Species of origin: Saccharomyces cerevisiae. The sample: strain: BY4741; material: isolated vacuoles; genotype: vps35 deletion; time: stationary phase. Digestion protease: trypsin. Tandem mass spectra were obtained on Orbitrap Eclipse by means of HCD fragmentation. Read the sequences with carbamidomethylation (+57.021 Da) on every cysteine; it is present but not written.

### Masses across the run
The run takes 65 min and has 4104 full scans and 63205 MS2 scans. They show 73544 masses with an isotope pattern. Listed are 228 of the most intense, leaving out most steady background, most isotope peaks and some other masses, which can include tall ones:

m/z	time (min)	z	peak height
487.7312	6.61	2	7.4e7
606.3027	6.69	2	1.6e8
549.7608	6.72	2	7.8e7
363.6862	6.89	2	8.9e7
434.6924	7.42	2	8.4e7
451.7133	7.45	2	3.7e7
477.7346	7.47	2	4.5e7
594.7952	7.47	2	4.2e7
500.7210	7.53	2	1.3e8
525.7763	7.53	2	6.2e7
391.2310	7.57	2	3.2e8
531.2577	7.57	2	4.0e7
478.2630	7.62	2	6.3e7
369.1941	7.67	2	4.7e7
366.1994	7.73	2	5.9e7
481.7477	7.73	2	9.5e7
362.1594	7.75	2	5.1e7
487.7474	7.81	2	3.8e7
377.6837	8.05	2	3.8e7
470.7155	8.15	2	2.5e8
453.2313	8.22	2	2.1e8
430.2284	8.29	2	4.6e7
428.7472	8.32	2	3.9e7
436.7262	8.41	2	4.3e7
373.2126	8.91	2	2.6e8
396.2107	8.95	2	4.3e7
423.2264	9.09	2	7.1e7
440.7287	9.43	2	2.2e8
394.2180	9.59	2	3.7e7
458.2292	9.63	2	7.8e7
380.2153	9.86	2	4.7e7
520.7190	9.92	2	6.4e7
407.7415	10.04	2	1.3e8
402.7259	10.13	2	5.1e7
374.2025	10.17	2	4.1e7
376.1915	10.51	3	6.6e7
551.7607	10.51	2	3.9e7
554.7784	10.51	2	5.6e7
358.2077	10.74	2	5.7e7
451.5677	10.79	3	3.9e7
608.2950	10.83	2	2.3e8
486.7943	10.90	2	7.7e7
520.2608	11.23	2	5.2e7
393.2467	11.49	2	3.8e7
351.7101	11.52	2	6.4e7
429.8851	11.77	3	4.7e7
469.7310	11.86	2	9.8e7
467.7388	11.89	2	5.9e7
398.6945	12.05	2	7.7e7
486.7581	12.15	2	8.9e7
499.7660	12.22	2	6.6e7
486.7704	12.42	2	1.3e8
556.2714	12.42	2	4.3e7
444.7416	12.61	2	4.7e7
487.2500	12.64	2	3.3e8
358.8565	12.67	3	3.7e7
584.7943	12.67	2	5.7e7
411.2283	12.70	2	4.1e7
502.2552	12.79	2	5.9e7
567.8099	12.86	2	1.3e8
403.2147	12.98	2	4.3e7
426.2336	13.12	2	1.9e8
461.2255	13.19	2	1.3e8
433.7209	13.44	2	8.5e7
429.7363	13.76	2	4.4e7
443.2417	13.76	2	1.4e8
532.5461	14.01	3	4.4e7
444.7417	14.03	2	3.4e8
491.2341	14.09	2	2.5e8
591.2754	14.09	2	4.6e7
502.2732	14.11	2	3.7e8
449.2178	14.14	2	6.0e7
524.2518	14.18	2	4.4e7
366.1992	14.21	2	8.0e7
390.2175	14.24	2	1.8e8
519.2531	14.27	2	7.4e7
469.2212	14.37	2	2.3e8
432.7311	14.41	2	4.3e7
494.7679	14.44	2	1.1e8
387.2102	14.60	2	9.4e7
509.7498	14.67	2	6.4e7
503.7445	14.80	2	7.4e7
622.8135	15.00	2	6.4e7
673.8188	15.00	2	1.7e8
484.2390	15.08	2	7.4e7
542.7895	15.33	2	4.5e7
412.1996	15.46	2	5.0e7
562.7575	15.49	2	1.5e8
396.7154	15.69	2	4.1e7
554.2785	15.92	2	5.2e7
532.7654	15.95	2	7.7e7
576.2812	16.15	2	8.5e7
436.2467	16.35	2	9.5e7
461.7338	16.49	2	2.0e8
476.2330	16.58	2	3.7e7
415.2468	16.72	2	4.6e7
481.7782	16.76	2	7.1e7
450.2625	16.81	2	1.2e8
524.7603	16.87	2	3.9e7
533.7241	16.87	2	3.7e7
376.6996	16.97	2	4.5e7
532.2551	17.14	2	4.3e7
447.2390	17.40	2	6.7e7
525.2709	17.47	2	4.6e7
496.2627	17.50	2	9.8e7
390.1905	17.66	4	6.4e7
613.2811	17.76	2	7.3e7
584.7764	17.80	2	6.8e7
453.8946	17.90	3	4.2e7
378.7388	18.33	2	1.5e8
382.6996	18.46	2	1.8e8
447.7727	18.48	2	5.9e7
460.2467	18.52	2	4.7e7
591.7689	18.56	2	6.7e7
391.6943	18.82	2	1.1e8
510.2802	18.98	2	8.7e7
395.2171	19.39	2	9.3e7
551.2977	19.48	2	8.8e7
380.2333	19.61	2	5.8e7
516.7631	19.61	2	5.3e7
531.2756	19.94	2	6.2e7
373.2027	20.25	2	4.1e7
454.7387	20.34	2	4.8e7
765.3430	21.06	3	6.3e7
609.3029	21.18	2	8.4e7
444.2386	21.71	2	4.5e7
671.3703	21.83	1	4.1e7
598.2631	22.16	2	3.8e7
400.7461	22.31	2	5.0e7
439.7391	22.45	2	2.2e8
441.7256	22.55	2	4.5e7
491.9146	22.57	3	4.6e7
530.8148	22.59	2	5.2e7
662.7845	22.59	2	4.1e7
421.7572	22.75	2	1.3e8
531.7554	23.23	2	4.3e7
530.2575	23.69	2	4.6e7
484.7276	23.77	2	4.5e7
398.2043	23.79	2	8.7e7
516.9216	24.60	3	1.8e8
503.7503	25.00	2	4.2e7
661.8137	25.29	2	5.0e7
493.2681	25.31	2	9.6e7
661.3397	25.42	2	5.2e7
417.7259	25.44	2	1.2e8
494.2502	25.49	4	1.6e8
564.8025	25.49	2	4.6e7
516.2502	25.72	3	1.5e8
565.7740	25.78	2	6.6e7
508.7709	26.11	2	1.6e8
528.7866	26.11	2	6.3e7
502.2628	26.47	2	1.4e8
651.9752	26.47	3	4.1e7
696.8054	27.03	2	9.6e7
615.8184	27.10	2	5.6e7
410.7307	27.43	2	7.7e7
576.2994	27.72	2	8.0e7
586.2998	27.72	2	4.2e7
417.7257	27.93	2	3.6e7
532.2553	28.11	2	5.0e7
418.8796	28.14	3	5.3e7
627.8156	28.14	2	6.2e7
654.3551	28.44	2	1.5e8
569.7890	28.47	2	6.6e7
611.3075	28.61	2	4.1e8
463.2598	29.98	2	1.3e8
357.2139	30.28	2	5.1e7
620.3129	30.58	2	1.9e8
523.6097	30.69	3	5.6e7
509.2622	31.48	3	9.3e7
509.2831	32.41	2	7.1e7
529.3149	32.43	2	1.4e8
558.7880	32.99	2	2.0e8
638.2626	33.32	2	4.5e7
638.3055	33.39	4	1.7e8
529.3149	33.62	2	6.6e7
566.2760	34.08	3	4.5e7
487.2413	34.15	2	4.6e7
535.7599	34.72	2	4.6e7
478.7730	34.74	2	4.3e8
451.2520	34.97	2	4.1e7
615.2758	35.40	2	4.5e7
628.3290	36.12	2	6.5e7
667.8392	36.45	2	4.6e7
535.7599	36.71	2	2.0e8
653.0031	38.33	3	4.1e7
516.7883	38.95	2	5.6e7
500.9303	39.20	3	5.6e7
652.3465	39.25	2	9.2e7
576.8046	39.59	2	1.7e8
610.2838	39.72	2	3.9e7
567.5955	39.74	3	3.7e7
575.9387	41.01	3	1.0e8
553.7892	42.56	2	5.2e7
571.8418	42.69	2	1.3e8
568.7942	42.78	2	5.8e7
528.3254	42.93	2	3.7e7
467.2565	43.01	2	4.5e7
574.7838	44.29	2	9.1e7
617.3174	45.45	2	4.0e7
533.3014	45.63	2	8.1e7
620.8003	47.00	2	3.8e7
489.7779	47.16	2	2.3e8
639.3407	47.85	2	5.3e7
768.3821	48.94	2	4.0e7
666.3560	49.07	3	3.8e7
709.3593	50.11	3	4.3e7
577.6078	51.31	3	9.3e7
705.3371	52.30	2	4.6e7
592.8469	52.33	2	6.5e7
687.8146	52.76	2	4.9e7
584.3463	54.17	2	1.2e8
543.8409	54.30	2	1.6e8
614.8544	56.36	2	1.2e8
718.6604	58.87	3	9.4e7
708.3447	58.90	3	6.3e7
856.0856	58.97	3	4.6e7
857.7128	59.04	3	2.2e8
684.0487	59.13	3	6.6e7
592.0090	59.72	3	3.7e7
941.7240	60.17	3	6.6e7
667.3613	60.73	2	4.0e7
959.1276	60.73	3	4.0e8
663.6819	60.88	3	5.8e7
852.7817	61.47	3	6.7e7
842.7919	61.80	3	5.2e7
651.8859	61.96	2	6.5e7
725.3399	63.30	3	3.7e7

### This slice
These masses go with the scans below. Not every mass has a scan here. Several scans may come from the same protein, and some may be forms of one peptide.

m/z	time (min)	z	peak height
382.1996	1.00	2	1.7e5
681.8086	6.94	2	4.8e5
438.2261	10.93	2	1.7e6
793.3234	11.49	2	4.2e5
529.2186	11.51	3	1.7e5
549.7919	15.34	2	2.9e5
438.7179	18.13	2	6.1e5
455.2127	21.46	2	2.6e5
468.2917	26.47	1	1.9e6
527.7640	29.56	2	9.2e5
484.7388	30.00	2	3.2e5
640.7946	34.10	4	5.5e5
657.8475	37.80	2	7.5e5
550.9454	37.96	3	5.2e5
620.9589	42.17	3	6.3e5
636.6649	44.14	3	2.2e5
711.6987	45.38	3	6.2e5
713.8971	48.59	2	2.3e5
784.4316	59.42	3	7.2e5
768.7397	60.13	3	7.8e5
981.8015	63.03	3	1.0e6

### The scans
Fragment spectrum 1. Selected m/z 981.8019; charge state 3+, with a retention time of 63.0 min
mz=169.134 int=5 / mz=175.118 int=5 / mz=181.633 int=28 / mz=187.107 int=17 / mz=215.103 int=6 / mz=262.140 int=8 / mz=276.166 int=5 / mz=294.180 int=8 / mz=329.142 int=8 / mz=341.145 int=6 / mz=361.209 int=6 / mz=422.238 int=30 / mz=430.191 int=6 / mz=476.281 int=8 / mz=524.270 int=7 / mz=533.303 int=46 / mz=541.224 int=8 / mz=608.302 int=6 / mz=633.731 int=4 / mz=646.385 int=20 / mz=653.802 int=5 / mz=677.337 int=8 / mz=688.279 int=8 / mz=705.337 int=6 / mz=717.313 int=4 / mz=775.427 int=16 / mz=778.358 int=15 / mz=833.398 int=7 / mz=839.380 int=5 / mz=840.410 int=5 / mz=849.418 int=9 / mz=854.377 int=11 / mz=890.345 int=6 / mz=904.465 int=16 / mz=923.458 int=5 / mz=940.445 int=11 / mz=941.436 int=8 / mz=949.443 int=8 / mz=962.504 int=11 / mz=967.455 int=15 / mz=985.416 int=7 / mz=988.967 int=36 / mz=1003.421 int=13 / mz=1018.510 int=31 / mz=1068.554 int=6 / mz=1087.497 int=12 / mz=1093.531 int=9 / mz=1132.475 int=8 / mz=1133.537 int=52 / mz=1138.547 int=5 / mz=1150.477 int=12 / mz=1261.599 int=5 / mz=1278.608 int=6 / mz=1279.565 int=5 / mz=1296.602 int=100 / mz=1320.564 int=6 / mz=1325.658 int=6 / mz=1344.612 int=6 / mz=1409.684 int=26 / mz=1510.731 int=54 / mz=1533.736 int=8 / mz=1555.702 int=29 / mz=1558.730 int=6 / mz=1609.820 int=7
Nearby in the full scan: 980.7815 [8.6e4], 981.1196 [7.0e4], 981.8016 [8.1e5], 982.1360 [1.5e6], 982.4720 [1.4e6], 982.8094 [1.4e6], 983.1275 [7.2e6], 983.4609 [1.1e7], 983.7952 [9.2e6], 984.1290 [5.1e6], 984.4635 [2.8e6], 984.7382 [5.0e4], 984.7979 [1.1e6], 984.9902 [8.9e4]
Ranking:
1. LM[Oxidation]SLFMDIPPVQPNEQFTWEYVDK, leaning
2. LMSLFM[Oxidation]DIPPVQPNEQFTWEYVDK, doubtful
The doubt is over which residue is modified.
From: Cysteine proteinase 1, mitochondrial (LAP3, Q01532)
Peak annotations under the best match:
262.140: y2
361.209: y3
524.270: y4
839.380: y6
940.445: y7
1087.497: y8
1344.612: y10
1555.702: y12
778.358: y12++
988.967: y16++
608.302: b5
854.377: b7
967.455: b8
949.443: b8-H2O

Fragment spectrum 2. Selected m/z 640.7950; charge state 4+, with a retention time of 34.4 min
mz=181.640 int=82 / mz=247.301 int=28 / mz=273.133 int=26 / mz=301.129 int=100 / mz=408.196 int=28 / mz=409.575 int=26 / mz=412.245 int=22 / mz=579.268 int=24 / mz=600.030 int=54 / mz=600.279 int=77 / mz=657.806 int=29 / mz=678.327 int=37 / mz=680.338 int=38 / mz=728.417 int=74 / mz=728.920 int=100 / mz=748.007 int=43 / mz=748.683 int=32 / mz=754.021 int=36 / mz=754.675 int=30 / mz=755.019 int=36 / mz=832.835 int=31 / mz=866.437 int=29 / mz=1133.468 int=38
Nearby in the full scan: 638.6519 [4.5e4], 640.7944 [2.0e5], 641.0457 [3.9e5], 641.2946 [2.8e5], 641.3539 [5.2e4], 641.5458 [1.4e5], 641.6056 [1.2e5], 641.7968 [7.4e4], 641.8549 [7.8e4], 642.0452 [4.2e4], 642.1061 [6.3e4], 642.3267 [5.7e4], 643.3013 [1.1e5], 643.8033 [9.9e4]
Ranking:
1. YHESLMTHAMLITGCHVDETSK, fairly confident
From: Cysteine proteinase 1, mitochondrial (LAP3, Q01532)
Peak annotations:
579.268: y5
678.327: y6
408.196: y7++
1133.468: y10
680.338: y12++
754.021: y20+++
600.030: y21++++
301.129: b2
657.806: b11++
273.133: a2
600.279: y21++++ isotope

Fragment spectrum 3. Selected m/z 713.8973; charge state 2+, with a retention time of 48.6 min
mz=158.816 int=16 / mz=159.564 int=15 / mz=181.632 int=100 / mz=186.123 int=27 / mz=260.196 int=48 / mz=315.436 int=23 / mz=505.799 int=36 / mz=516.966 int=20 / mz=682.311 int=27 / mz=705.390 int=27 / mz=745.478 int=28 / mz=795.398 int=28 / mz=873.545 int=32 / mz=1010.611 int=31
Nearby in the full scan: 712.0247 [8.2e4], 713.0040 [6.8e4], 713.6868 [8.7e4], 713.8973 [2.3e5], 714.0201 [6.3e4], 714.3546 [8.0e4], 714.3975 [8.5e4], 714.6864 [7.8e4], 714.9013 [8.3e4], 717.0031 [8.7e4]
Ranking:
1. SDLTHQLATTVLK, fairly confident
From: Cysteine proteinase 1, mitochondrial (LAP3, Q01532)
Peak annotations:
260.196: y2
745.478: y7
873.545: y8
1010.611: y9
505.799: y9++
682.311: b6
795.398: b7
705.390: precursor-NH3++

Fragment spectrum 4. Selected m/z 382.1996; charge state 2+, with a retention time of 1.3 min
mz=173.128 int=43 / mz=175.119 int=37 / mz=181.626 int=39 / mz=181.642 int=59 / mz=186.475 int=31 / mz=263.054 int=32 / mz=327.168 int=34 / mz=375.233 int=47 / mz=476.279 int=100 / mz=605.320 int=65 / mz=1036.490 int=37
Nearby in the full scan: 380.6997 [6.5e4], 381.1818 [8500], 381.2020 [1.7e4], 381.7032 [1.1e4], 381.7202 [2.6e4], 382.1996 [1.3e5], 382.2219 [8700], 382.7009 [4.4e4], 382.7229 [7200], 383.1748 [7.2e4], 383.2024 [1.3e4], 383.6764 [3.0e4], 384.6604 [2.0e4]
Ranking:
1. GTETSLR, confident
From: RuvB-like protein 1 (RVB1, Q03940)
Peak annotations:
175.119: y1
375.233: y3
476.279: y4
605.320: y5

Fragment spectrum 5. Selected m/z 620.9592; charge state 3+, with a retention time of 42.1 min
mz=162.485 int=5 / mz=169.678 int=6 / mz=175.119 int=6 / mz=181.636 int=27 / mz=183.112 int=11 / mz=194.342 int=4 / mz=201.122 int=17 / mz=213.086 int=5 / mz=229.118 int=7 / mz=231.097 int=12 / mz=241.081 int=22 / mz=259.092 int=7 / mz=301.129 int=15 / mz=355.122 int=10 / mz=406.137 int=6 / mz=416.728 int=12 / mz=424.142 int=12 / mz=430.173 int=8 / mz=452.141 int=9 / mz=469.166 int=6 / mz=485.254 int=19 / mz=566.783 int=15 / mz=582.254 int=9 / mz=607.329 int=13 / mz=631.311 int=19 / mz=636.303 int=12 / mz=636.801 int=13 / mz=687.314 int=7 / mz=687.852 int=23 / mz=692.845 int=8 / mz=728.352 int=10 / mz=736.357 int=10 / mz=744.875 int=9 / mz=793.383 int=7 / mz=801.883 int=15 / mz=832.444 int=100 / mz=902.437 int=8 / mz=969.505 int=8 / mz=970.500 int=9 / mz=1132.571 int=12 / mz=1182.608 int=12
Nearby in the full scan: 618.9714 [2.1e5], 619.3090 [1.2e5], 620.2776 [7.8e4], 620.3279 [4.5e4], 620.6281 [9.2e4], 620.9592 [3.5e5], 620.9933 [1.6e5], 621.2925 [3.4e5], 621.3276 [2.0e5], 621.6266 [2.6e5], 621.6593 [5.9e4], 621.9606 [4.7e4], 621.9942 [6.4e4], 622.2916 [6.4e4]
Ranking:
1. EENNLEYHPQWFVR, confident
From: Oxysterol-binding protein homolog 2 (OSH2, Q12451)
Peak annotations:
175.119: y1
607.329: y4
832.444: y6
416.728: y6++
969.505: y7
485.254: y7++
1132.571: y8
566.783: y8++
631.311: y9++
687.852: y10++
744.875: y11++
801.883: y12++
259.092: b2
736.357: y11-NH3++
793.383: y12-NH3++
241.081: b2-H2O
355.122: b3-H2O
469.166: b4-H2O
582.254: b5-H2O
231.097: a2
301.129: int YH
430.173: int EYH
970.500: y7 isotope

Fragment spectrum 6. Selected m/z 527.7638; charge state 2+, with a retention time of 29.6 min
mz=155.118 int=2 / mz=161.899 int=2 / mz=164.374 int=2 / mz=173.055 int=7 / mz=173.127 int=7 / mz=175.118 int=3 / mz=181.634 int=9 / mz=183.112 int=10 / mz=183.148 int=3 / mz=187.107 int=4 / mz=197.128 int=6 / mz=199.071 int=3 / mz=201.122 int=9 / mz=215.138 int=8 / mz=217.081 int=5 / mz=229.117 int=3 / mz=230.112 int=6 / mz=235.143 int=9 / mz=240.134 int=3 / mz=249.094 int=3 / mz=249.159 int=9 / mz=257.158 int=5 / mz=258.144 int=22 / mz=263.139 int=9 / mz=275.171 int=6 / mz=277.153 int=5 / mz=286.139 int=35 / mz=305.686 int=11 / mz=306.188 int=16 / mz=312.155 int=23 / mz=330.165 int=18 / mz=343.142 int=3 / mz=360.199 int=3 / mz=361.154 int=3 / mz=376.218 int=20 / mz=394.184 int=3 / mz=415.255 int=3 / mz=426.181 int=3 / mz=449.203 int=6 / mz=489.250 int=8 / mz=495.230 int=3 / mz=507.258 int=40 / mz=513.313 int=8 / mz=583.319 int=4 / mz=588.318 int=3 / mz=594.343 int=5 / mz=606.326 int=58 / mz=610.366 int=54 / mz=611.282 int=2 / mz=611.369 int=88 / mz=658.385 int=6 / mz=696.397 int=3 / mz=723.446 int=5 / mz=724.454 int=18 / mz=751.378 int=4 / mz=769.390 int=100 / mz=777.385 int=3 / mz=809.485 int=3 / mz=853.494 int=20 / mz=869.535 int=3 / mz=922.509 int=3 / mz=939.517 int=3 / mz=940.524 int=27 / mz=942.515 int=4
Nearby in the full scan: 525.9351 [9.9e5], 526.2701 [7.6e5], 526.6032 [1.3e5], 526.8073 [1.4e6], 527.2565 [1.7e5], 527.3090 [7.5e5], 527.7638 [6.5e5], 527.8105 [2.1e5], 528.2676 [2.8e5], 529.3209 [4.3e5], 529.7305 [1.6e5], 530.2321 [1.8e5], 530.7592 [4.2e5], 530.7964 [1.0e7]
Ranking:
1. DGLYVMTQK, confident
From: Cysteine proteinase 1, mitochondrial (LAP3, Q01532)
Peak annotations:
275.171: y2
376.218: y3
507.258: y4
606.326: y5
769.390: y6
173.055: b2
286.139: b3
449.203: b4
257.158: y2-H2O
489.250: y4-H2O
588.318: y5-H2O
751.378: y6-H2O
258.144: a3
343.142: int MTQ-H2O
361.154: int MTQ
495.230: int YVMT
Likely also present: ISELPPQIR (2+, m/z 526.81): y1 175.118, b2 201.122, b3 330.165, y4 513.313, y5 610.366, y6 723.446, y8 939.517

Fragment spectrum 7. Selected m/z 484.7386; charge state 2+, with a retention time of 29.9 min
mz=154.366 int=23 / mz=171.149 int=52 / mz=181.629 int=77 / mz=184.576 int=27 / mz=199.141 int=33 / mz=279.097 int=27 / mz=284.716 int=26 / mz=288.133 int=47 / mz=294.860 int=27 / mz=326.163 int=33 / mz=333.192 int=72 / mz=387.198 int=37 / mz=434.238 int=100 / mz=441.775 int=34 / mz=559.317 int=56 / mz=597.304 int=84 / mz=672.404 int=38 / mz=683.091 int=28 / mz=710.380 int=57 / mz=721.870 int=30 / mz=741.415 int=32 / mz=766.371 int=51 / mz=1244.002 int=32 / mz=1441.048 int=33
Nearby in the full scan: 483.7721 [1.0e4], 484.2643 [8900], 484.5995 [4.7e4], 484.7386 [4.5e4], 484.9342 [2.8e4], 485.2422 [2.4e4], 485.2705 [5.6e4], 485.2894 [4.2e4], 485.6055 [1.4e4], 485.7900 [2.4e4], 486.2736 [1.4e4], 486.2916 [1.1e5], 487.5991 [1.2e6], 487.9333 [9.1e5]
Ranking:
1. EELYTWK, confident
From: Oxysterol-binding protein homolog 2 (OSH2, Q12451)
Peak annotations:
333.192: y2
434.238: y3
597.304: y4
710.380: y5

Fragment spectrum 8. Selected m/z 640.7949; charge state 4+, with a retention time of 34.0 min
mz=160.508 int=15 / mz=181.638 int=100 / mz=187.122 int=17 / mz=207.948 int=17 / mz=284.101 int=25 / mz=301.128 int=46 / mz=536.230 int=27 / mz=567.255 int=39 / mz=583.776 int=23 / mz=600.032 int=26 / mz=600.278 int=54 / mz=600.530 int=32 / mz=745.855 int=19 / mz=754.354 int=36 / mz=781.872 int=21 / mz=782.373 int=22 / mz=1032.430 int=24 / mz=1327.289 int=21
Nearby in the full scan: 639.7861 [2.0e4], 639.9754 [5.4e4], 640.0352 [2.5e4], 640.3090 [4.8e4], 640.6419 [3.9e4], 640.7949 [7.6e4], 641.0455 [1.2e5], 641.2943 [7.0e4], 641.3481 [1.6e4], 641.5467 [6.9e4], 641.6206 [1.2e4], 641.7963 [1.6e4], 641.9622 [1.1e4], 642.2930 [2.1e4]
Ranking:
1. YHESLMTHAMLITGCHVDETSK, tentative
From: Cysteine proteinase 1, mitochondrial (LAP3, Q01532), if the peptide is right
Peak annotations:
1032.430: y9
567.255: y10++
745.855: y13++
600.032: y21++++
301.128: b2
600.278: y21++++ isotope
600.530: y21++++ 2nd isotope

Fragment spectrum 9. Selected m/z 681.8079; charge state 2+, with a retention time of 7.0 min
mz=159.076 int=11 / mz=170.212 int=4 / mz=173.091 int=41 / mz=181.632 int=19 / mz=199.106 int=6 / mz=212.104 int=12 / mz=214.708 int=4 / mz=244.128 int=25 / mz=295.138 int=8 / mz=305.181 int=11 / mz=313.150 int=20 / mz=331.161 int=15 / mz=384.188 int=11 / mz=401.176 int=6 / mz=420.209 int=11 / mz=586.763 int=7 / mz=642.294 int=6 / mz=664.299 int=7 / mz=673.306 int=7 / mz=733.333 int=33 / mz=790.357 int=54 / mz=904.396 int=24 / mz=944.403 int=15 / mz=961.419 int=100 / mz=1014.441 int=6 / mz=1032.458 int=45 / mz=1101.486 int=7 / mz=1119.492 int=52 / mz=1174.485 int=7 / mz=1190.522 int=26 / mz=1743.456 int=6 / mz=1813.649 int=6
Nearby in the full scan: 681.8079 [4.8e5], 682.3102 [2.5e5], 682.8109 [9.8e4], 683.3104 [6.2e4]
Ranking:
1. TAASAGNGPTDDGTK, confident
From: Oxysterol-binding protein homolog 2 (OSH2, Q12451)
Peak annotations:
305.181: y3
420.209: y4
733.333: y7
790.357: y8
904.396: y9
961.419: y10
1032.458: y11
1119.492: y12
1190.522: y13
173.091: b2
244.128: b3
331.161: b4
944.403: y10-NH3
1014.441: y11-H2O
1101.486: y12-H2O
586.763: y13-H2O++
313.150: b4-H2O
384.188: b5-H2O
159.076: int AS
199.106: int PT

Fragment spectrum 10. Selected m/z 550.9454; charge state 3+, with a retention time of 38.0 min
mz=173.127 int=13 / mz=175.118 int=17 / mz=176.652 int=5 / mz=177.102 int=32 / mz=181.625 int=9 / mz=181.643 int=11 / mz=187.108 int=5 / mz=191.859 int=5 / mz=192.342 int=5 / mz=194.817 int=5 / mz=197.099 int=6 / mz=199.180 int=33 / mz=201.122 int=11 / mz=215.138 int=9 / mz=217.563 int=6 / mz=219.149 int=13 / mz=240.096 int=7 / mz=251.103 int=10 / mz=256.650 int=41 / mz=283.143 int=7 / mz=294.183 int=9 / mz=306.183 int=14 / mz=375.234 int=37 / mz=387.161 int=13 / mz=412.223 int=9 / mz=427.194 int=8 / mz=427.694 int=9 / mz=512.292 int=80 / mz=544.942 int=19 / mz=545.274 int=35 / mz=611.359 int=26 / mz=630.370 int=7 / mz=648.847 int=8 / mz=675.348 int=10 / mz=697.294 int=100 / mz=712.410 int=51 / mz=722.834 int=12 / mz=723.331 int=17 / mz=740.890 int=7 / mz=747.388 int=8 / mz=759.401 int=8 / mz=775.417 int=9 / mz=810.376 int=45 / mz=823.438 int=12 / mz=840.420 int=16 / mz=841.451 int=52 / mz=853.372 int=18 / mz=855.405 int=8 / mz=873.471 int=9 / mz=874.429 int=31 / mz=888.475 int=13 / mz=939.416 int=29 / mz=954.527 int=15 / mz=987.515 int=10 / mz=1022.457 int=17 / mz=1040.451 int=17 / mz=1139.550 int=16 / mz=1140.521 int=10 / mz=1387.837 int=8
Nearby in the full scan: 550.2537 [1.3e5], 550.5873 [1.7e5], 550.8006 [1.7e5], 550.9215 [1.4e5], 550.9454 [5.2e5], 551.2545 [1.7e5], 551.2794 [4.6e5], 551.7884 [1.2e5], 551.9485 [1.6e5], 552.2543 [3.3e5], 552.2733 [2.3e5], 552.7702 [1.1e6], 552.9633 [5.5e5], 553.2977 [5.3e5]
Ranking:
1. RDDYFLETVHSLR, confident
From: Oxysterol-binding protein homolog 2 (OSH2, Q12451)
Peak annotations:
175.118: y1
375.234: y3
512.292: y4
256.650: y4++
611.359: y5
306.183: y5++
712.410: y6
841.451: y7
954.527: y8
387.161: b3
697.294: b5
810.376: b6
939.416: b7
1040.451: b8
1139.550: b9
823.438: y7-H2O
412.223: y7-H2O++
1022.457: b8-H2O
544.942: precursor-H2O+++
545.274: precursor-NH3+++
173.127: int TV-CO
201.122: int TV

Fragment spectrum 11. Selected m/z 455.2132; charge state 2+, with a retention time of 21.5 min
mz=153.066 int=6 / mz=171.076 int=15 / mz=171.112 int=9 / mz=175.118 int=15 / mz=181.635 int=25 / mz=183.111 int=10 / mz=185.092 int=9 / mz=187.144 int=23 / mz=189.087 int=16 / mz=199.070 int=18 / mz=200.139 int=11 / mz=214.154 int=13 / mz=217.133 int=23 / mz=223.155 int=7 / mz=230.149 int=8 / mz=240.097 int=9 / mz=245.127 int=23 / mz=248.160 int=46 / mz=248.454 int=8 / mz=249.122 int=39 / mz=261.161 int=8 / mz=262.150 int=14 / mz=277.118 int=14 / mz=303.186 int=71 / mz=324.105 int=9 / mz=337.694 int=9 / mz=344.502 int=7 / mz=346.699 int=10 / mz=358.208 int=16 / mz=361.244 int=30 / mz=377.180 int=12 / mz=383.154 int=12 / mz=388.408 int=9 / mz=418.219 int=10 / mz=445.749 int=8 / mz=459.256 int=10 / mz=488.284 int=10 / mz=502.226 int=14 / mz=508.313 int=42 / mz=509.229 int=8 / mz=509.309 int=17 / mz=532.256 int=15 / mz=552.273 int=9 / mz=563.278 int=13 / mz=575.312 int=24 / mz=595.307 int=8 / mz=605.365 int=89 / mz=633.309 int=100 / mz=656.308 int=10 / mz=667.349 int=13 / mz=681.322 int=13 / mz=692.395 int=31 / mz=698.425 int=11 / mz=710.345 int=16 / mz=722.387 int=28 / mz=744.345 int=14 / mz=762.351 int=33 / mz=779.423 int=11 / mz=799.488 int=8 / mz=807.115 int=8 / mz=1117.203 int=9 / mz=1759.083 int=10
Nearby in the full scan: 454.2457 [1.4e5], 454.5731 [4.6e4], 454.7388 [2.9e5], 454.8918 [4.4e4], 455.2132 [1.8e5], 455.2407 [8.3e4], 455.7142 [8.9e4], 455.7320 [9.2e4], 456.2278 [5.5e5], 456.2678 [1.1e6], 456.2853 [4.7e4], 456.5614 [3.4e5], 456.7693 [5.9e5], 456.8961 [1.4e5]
Ranking:
1. FETNGWR, confident
From: Golgi apparatus membrane protein TVP18 (TVP18, Q04767)
Peak annotations:
175.118: y1
418.219: y3
532.256: y4
633.309: y5
762.351: y6
277.118: b2
744.345: y6-H2O
249.122: a2
Likely also present: ESSPFLTK (2+, m/z 454.74): y2 248.160, y3 361.244, y4 508.313, y5 605.365, y6 692.395, y7 779.423

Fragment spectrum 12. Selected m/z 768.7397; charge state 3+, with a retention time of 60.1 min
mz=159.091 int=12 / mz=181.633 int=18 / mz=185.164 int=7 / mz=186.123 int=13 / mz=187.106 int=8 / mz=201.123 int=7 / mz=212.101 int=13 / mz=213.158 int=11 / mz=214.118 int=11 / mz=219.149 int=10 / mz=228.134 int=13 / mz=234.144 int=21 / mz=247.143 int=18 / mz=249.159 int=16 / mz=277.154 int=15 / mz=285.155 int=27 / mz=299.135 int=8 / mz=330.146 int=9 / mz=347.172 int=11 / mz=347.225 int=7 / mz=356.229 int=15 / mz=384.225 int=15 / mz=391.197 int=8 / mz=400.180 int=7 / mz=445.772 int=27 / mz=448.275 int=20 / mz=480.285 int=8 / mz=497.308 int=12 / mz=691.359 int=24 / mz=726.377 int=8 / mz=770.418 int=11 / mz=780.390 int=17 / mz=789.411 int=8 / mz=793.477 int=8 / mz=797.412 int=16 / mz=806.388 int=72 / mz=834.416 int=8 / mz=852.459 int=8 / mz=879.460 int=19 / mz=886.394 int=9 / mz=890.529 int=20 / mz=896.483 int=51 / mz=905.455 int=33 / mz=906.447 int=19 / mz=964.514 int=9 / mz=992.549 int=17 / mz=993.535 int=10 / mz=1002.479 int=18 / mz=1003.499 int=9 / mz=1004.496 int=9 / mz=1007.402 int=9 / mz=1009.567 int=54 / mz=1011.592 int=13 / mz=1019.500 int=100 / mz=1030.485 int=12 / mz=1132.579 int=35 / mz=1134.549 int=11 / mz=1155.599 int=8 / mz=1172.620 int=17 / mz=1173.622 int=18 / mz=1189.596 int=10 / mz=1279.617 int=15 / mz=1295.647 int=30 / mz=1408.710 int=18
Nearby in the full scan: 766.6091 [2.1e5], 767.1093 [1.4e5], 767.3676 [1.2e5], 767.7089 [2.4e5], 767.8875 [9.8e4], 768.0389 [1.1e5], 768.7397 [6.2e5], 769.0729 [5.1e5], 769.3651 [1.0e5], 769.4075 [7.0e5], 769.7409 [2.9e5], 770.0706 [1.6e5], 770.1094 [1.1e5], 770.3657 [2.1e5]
Ranking:
1. LGNVLGGDAVIYLNVDNETLSK, confident
From: Cysteine proteinase 1, mitochondrial (LAP3, Q01532)
Peak annotations:
234.144: y2
347.225: y3
448.275: y4
691.359: y6
806.388: y7
905.455: y8
1019.500: y9
1132.579: y10
1295.647: y11
1408.710: y12
285.155: b3
384.225: b4
497.308: b5
726.377: b8
797.412: b9
896.483: b10
1009.567: b11
1172.620: b12
1002.479: y9-NH3
480.285: b5-NH3
780.390: b9-NH3
879.460: b10-NH3
992.549: b11-NH3
1155.599: b12-NH3
356.229: a4
185.164: int VL-CO
186.123: int NV-CO
201.123: int LS
213.158: int VL
214.118: int NV
228.134: int LN
249.159: int IY-CO
277.154: int IY
391.197: int YLN
1173.622: b12 isotope

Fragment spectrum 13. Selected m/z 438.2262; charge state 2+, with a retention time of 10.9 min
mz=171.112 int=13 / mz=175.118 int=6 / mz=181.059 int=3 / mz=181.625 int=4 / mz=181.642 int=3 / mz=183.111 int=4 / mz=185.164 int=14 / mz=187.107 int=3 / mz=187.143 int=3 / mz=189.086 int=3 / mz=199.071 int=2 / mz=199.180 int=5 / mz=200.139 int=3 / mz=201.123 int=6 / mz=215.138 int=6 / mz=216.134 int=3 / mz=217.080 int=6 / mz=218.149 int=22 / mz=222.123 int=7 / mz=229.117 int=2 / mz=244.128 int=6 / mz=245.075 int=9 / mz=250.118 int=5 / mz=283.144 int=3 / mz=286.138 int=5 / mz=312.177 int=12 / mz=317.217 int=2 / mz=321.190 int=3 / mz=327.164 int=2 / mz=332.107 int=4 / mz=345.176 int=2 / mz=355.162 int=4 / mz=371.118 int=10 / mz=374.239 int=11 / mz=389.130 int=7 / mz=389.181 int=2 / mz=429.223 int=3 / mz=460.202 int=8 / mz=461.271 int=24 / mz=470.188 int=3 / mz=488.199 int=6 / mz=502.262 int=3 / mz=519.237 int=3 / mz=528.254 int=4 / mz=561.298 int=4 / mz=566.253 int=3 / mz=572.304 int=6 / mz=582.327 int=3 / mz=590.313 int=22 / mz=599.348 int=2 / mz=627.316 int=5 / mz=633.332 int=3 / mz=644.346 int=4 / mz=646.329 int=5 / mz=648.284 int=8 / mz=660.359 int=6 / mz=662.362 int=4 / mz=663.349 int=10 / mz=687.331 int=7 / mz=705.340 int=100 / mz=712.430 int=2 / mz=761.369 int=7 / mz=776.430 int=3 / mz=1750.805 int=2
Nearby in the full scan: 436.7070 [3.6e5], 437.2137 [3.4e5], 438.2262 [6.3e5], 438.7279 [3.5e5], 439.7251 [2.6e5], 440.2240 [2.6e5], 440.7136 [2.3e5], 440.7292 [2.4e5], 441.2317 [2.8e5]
Ranking:
1. GLDESGVAK, confident
From: RuvB-like protein 1 (RVB1, Q03940)
Peak annotations:
218.149: y2
317.217: y3
374.239: y4
461.271: y5
590.313: y6
705.340: y7
171.112: b2
286.138: b3
200.139: y2-H2O
201.123: y2-NH3
572.304: y6-H2O
687.331: y7-H2O
429.223: precursor-H2O++
189.086: int ES-CO
199.071: int ES-H2O
217.080: int ES
229.117: int LD
244.128: int SGV
245.075: int DE
332.107: int DES
389.130: int DESG

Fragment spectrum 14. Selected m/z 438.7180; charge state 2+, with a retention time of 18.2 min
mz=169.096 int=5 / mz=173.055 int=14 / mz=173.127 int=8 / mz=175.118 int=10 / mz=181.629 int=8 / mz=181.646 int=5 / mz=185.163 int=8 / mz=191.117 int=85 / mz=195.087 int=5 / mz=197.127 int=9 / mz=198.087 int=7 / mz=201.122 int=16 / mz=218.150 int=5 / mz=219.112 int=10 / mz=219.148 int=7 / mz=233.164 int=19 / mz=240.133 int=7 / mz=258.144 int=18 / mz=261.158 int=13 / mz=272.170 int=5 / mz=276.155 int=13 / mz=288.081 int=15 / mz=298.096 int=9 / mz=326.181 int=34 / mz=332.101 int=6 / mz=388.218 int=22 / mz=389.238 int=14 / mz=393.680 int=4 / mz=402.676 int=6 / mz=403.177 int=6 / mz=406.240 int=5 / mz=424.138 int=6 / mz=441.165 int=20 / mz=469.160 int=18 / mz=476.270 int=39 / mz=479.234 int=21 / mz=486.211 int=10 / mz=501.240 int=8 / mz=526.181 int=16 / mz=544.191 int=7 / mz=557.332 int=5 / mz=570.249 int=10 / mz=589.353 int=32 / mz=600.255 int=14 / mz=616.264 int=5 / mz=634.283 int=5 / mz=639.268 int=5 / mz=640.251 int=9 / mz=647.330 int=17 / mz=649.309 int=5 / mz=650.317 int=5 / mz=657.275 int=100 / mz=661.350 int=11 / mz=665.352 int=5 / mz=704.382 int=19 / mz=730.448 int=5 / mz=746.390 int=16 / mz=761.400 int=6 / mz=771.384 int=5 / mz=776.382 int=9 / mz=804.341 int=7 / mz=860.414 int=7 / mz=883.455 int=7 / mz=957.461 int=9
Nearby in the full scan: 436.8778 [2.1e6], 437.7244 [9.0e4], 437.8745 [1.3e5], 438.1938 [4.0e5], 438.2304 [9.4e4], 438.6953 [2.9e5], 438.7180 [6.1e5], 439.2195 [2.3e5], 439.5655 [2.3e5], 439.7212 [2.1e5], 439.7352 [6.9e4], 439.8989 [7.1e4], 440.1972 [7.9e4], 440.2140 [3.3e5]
Ranking:
1. DGDLSLEK, confident
From: Oxysterol-binding protein homolog 2 (OSH2, Q12451)
Peak annotations:
276.155: y2
389.238: y3
476.270: y4
589.353: y5
704.382: y6
761.400: y7
173.055: b2
288.081: b3
258.144: y2-H2O

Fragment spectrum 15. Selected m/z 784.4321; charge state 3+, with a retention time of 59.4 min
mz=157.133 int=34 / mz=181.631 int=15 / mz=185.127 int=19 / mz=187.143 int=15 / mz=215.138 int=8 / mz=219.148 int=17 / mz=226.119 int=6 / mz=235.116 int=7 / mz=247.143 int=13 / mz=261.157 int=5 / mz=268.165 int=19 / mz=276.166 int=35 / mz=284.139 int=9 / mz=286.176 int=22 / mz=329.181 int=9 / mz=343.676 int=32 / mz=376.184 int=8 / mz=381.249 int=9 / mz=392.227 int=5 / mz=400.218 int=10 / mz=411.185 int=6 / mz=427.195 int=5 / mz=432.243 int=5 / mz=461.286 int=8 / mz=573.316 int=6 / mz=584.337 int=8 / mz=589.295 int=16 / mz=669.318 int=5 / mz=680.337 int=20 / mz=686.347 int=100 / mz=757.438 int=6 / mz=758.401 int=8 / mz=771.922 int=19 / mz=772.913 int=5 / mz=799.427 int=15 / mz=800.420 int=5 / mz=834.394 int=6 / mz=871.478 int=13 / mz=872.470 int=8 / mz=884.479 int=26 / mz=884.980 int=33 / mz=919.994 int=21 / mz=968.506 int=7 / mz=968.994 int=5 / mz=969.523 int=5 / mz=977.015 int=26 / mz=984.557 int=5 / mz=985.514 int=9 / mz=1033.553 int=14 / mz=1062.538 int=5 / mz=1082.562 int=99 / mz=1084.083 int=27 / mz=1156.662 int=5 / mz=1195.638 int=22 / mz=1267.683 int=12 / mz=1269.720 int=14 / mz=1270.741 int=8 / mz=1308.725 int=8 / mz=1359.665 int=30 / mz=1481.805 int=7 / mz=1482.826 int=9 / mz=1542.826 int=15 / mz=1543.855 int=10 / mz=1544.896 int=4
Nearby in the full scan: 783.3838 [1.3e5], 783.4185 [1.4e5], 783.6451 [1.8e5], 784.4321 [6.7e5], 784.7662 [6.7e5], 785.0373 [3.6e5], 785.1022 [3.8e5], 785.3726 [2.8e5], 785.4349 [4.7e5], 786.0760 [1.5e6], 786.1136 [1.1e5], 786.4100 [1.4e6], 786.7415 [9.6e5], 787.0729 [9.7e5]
Ranking:
1. AITLNAPQPHLLPWLPPTDTR, confident
From: Oxysterol-binding protein homolog 2 (OSH2, Q12451)
Peak annotations:
276.166: y2
589.295: y5
686.347: y6
343.676: y6++
799.427: y7
400.218: y7++
985.514: y8
1082.562: y9
1195.638: y10
1308.725: y11
1542.826: y13
771.922: y13++
884.479: y15++
919.994: y16++
977.015: y17++
1033.553: y18++
1084.083: y19++
185.127: b2
286.176: b3
584.337: b6
1269.720: b12
669.318: y6-NH3
968.506: y17-NH3++
268.165: b3-H2O
381.249: b4-H2O
157.133: a2
187.143: int IT-CO
215.138: int IT
226.119: int PQ
235.116: int PH
284.139: int PW
329.181: int TLN
411.185: int PPTD
461.286: int PHLL
573.316: int PQPHL
884.980: y15++ isotope

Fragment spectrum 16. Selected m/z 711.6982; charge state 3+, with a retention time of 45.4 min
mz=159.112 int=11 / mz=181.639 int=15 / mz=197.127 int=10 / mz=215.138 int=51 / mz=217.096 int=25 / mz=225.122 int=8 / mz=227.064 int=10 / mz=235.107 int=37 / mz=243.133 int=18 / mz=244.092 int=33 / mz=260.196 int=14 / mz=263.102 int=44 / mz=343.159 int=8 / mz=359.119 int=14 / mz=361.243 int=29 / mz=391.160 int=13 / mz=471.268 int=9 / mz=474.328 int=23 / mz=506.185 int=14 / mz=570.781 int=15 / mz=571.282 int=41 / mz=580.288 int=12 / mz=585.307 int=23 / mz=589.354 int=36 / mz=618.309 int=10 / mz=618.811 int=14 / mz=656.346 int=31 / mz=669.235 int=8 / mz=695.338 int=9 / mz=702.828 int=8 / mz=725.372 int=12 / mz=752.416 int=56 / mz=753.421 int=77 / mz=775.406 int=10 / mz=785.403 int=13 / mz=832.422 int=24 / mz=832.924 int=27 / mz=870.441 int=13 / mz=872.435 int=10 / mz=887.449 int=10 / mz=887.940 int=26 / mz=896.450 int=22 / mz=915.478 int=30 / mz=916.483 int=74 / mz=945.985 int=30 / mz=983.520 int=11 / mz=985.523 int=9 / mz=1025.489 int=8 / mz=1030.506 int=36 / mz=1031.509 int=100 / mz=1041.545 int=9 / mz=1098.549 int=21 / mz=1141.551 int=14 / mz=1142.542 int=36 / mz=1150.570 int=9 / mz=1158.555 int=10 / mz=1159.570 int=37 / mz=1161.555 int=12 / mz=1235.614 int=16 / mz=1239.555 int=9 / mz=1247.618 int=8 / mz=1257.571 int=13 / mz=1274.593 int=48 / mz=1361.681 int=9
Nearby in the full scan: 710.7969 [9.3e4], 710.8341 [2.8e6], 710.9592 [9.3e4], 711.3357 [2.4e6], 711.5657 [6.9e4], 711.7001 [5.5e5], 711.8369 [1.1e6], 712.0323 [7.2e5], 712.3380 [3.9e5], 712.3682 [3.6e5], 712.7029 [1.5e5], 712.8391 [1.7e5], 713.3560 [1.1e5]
Ranking:
1. EIVQDVTLHDLDVANARPQ, confident
From: RuvB-like protein 1 (RVB1, Q03940)
Peak annotations:
471.268: y4
585.307: y5
656.346: y6
870.441: y8
983.520: y9
1098.549: y10
1235.614: y11
618.309: y11++
725.372: y13++
832.422: y15++
896.450: y16++
945.985: y17++
243.133: b2
785.403: b7
1150.570: b10
887.449: y16-H2O++
887.940: y16-NH3++
225.122: b2-H2O
215.138: a2
343.159: int VQD
618.811: y11++ isotope
832.924: y15++ isotope

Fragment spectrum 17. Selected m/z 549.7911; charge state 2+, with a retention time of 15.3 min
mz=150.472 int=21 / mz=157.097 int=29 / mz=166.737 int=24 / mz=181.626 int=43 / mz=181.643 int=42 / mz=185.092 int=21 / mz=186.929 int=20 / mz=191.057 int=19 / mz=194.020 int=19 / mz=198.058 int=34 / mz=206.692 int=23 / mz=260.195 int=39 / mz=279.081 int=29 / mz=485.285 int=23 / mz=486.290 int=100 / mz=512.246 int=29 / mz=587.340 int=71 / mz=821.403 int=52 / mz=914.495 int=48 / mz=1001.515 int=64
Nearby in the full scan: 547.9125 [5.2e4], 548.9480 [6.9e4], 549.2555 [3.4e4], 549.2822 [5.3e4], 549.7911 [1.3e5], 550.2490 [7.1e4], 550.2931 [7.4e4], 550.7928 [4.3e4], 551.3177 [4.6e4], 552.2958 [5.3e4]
Ranking:
1. PSNNVTPEIK, confident
From: Oxysterol-binding protein homolog 2 (OSH2, Q12451)
Peak annotations:
260.195: y2
486.290: y4
587.340: y5
914.495: y8
185.092: b2
512.246: b5
157.097: a2

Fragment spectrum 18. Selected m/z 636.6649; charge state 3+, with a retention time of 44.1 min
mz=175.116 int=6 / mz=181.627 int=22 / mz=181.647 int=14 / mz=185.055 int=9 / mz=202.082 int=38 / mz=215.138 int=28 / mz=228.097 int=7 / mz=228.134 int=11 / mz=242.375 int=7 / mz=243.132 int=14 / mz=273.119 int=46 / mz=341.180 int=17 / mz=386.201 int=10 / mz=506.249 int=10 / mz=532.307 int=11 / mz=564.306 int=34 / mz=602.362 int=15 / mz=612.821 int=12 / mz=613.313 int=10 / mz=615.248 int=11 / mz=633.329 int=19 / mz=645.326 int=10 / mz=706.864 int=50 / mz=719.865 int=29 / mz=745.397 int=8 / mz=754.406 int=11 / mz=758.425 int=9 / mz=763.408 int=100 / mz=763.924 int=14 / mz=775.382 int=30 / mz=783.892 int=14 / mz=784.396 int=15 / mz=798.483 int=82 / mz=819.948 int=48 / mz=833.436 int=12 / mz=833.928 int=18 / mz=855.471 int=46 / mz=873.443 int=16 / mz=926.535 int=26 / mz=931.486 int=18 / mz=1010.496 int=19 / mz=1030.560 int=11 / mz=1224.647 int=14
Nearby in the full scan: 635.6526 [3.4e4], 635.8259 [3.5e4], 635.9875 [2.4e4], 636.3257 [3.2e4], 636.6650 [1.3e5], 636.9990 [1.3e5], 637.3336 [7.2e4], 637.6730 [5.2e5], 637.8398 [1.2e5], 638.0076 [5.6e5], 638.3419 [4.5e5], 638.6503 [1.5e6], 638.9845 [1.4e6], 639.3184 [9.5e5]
Relative to scan 16, the neutral mass is about 225.10 Da lighter. The peaks in common include that scan's b2. Moved by the same mass, divided by the ion's charge: that scan's y8 to 645.326 (y6 here), y9 to 758.425 (y7 here), y10 to 873.443 (y8 here), y11 to 1010.496 (y9 here), y13++ to 612.821 (y11++ here).
Ranking:
1. EIVQDVTLHDLDVANAR, confident
From: RuvB-like protein 1 (RVB1, Q03940)
Peak annotations:
175.116: y1
645.326: y6
758.425: y7
873.443: y8
1010.496: y9
1224.647: y11
612.821: y11++
719.865: y13++
783.892: y14++
833.436: y15++
243.132: b2
775.382: y14-NH3++
215.138: a2
784.396: y14++ isotope

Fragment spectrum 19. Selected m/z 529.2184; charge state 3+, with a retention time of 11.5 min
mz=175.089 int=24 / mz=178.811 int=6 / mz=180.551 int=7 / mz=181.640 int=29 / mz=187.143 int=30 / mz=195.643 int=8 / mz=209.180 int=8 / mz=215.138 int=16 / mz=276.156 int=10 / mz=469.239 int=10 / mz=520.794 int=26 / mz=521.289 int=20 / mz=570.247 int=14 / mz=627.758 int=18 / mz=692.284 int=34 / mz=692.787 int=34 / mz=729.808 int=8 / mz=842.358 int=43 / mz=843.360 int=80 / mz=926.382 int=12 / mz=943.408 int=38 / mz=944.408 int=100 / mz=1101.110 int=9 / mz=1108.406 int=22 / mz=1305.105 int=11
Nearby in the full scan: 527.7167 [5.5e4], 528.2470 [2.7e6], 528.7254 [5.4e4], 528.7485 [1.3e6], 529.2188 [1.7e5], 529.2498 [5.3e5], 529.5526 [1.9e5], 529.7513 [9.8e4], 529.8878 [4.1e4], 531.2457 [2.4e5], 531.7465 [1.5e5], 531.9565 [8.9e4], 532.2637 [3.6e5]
Ranking:
1. AMEDGRYDEAGDEK, fairly confident
From: Oxysterol-binding protein homolog 2 (OSH2, Q12451)
Peak annotations:
276.156: y2
926.382: y8
570.247: y10++
627.758: y11++
692.284: y12++
175.089: a2
692.787: y12++ isotope

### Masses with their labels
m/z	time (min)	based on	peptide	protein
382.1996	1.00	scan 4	GTETSLR	RVB1
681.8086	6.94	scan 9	TAASAGNGPTDDGTK	OSH2
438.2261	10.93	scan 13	GLDESGVAK	RVB1
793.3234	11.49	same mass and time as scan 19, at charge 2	AMEDGRYDEAGDEK	OSH2
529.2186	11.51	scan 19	AMEDGRYDEAGDEK	OSH2
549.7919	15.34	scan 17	PSNNVTPEIK	OSH2
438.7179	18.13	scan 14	DGDLSLEK	OSH2
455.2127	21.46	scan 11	FETNGWR	TVP18
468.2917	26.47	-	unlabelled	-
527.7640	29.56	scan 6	DGLYVMTQK	LAP3
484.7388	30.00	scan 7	EELYTWK	OSH2
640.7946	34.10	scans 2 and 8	YHESLMTHAMLITGCHVDETSK	LAP3
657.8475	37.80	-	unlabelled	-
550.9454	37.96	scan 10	RDDYFLETVHSLR	OSH2
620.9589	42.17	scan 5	EENNLEYHPQWFVR	OSH2
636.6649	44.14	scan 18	EIVQDVTLHDLDVANAR	RVB1
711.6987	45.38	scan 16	EIVQDVTLHDLDVANARPQ	RVB1
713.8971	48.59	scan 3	SDLTHQLATTVLK	LAP3
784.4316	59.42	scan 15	AITLNAPQPHLLPWLPPTDTR	OSH2
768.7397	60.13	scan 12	LGNVLGGDAVIYLNVDNETLSK	LAP3
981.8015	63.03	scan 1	LM[Oxidation]SLFMDIPPVQPNEQFTWEYVDK (site uncertain)	LAP3

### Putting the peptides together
- Scans 1, 2, 3, 6 and 12: 5 peptides of Cysteine proteinase 1, mitochondrial (LAP3, Q01532). These scans cover residues 48-60, 248-271, 317-338, 391-412 and 430-438 of its 483 residues. Scan 8 may belong here too.
- Scans 4, 13, 16 and 18: 4 peptides of RuvB-like protein 1 (RVB1, Q03940). These scans cover residues 34-42, 242-260 and 407-413 of its 463 residues.
- Scans 5, 7, 9, 10, 14, 15, 17 and 19: 8 peptides of Oxysterol-binding protein homolog 2 (OSH2, Q12451). These scans cover residues 161-173, 256-265, 1051-1057, 1138-1145, 1148-1162, 1182-1202, 1209-1222 and 1237-1250 of its 1283 residues.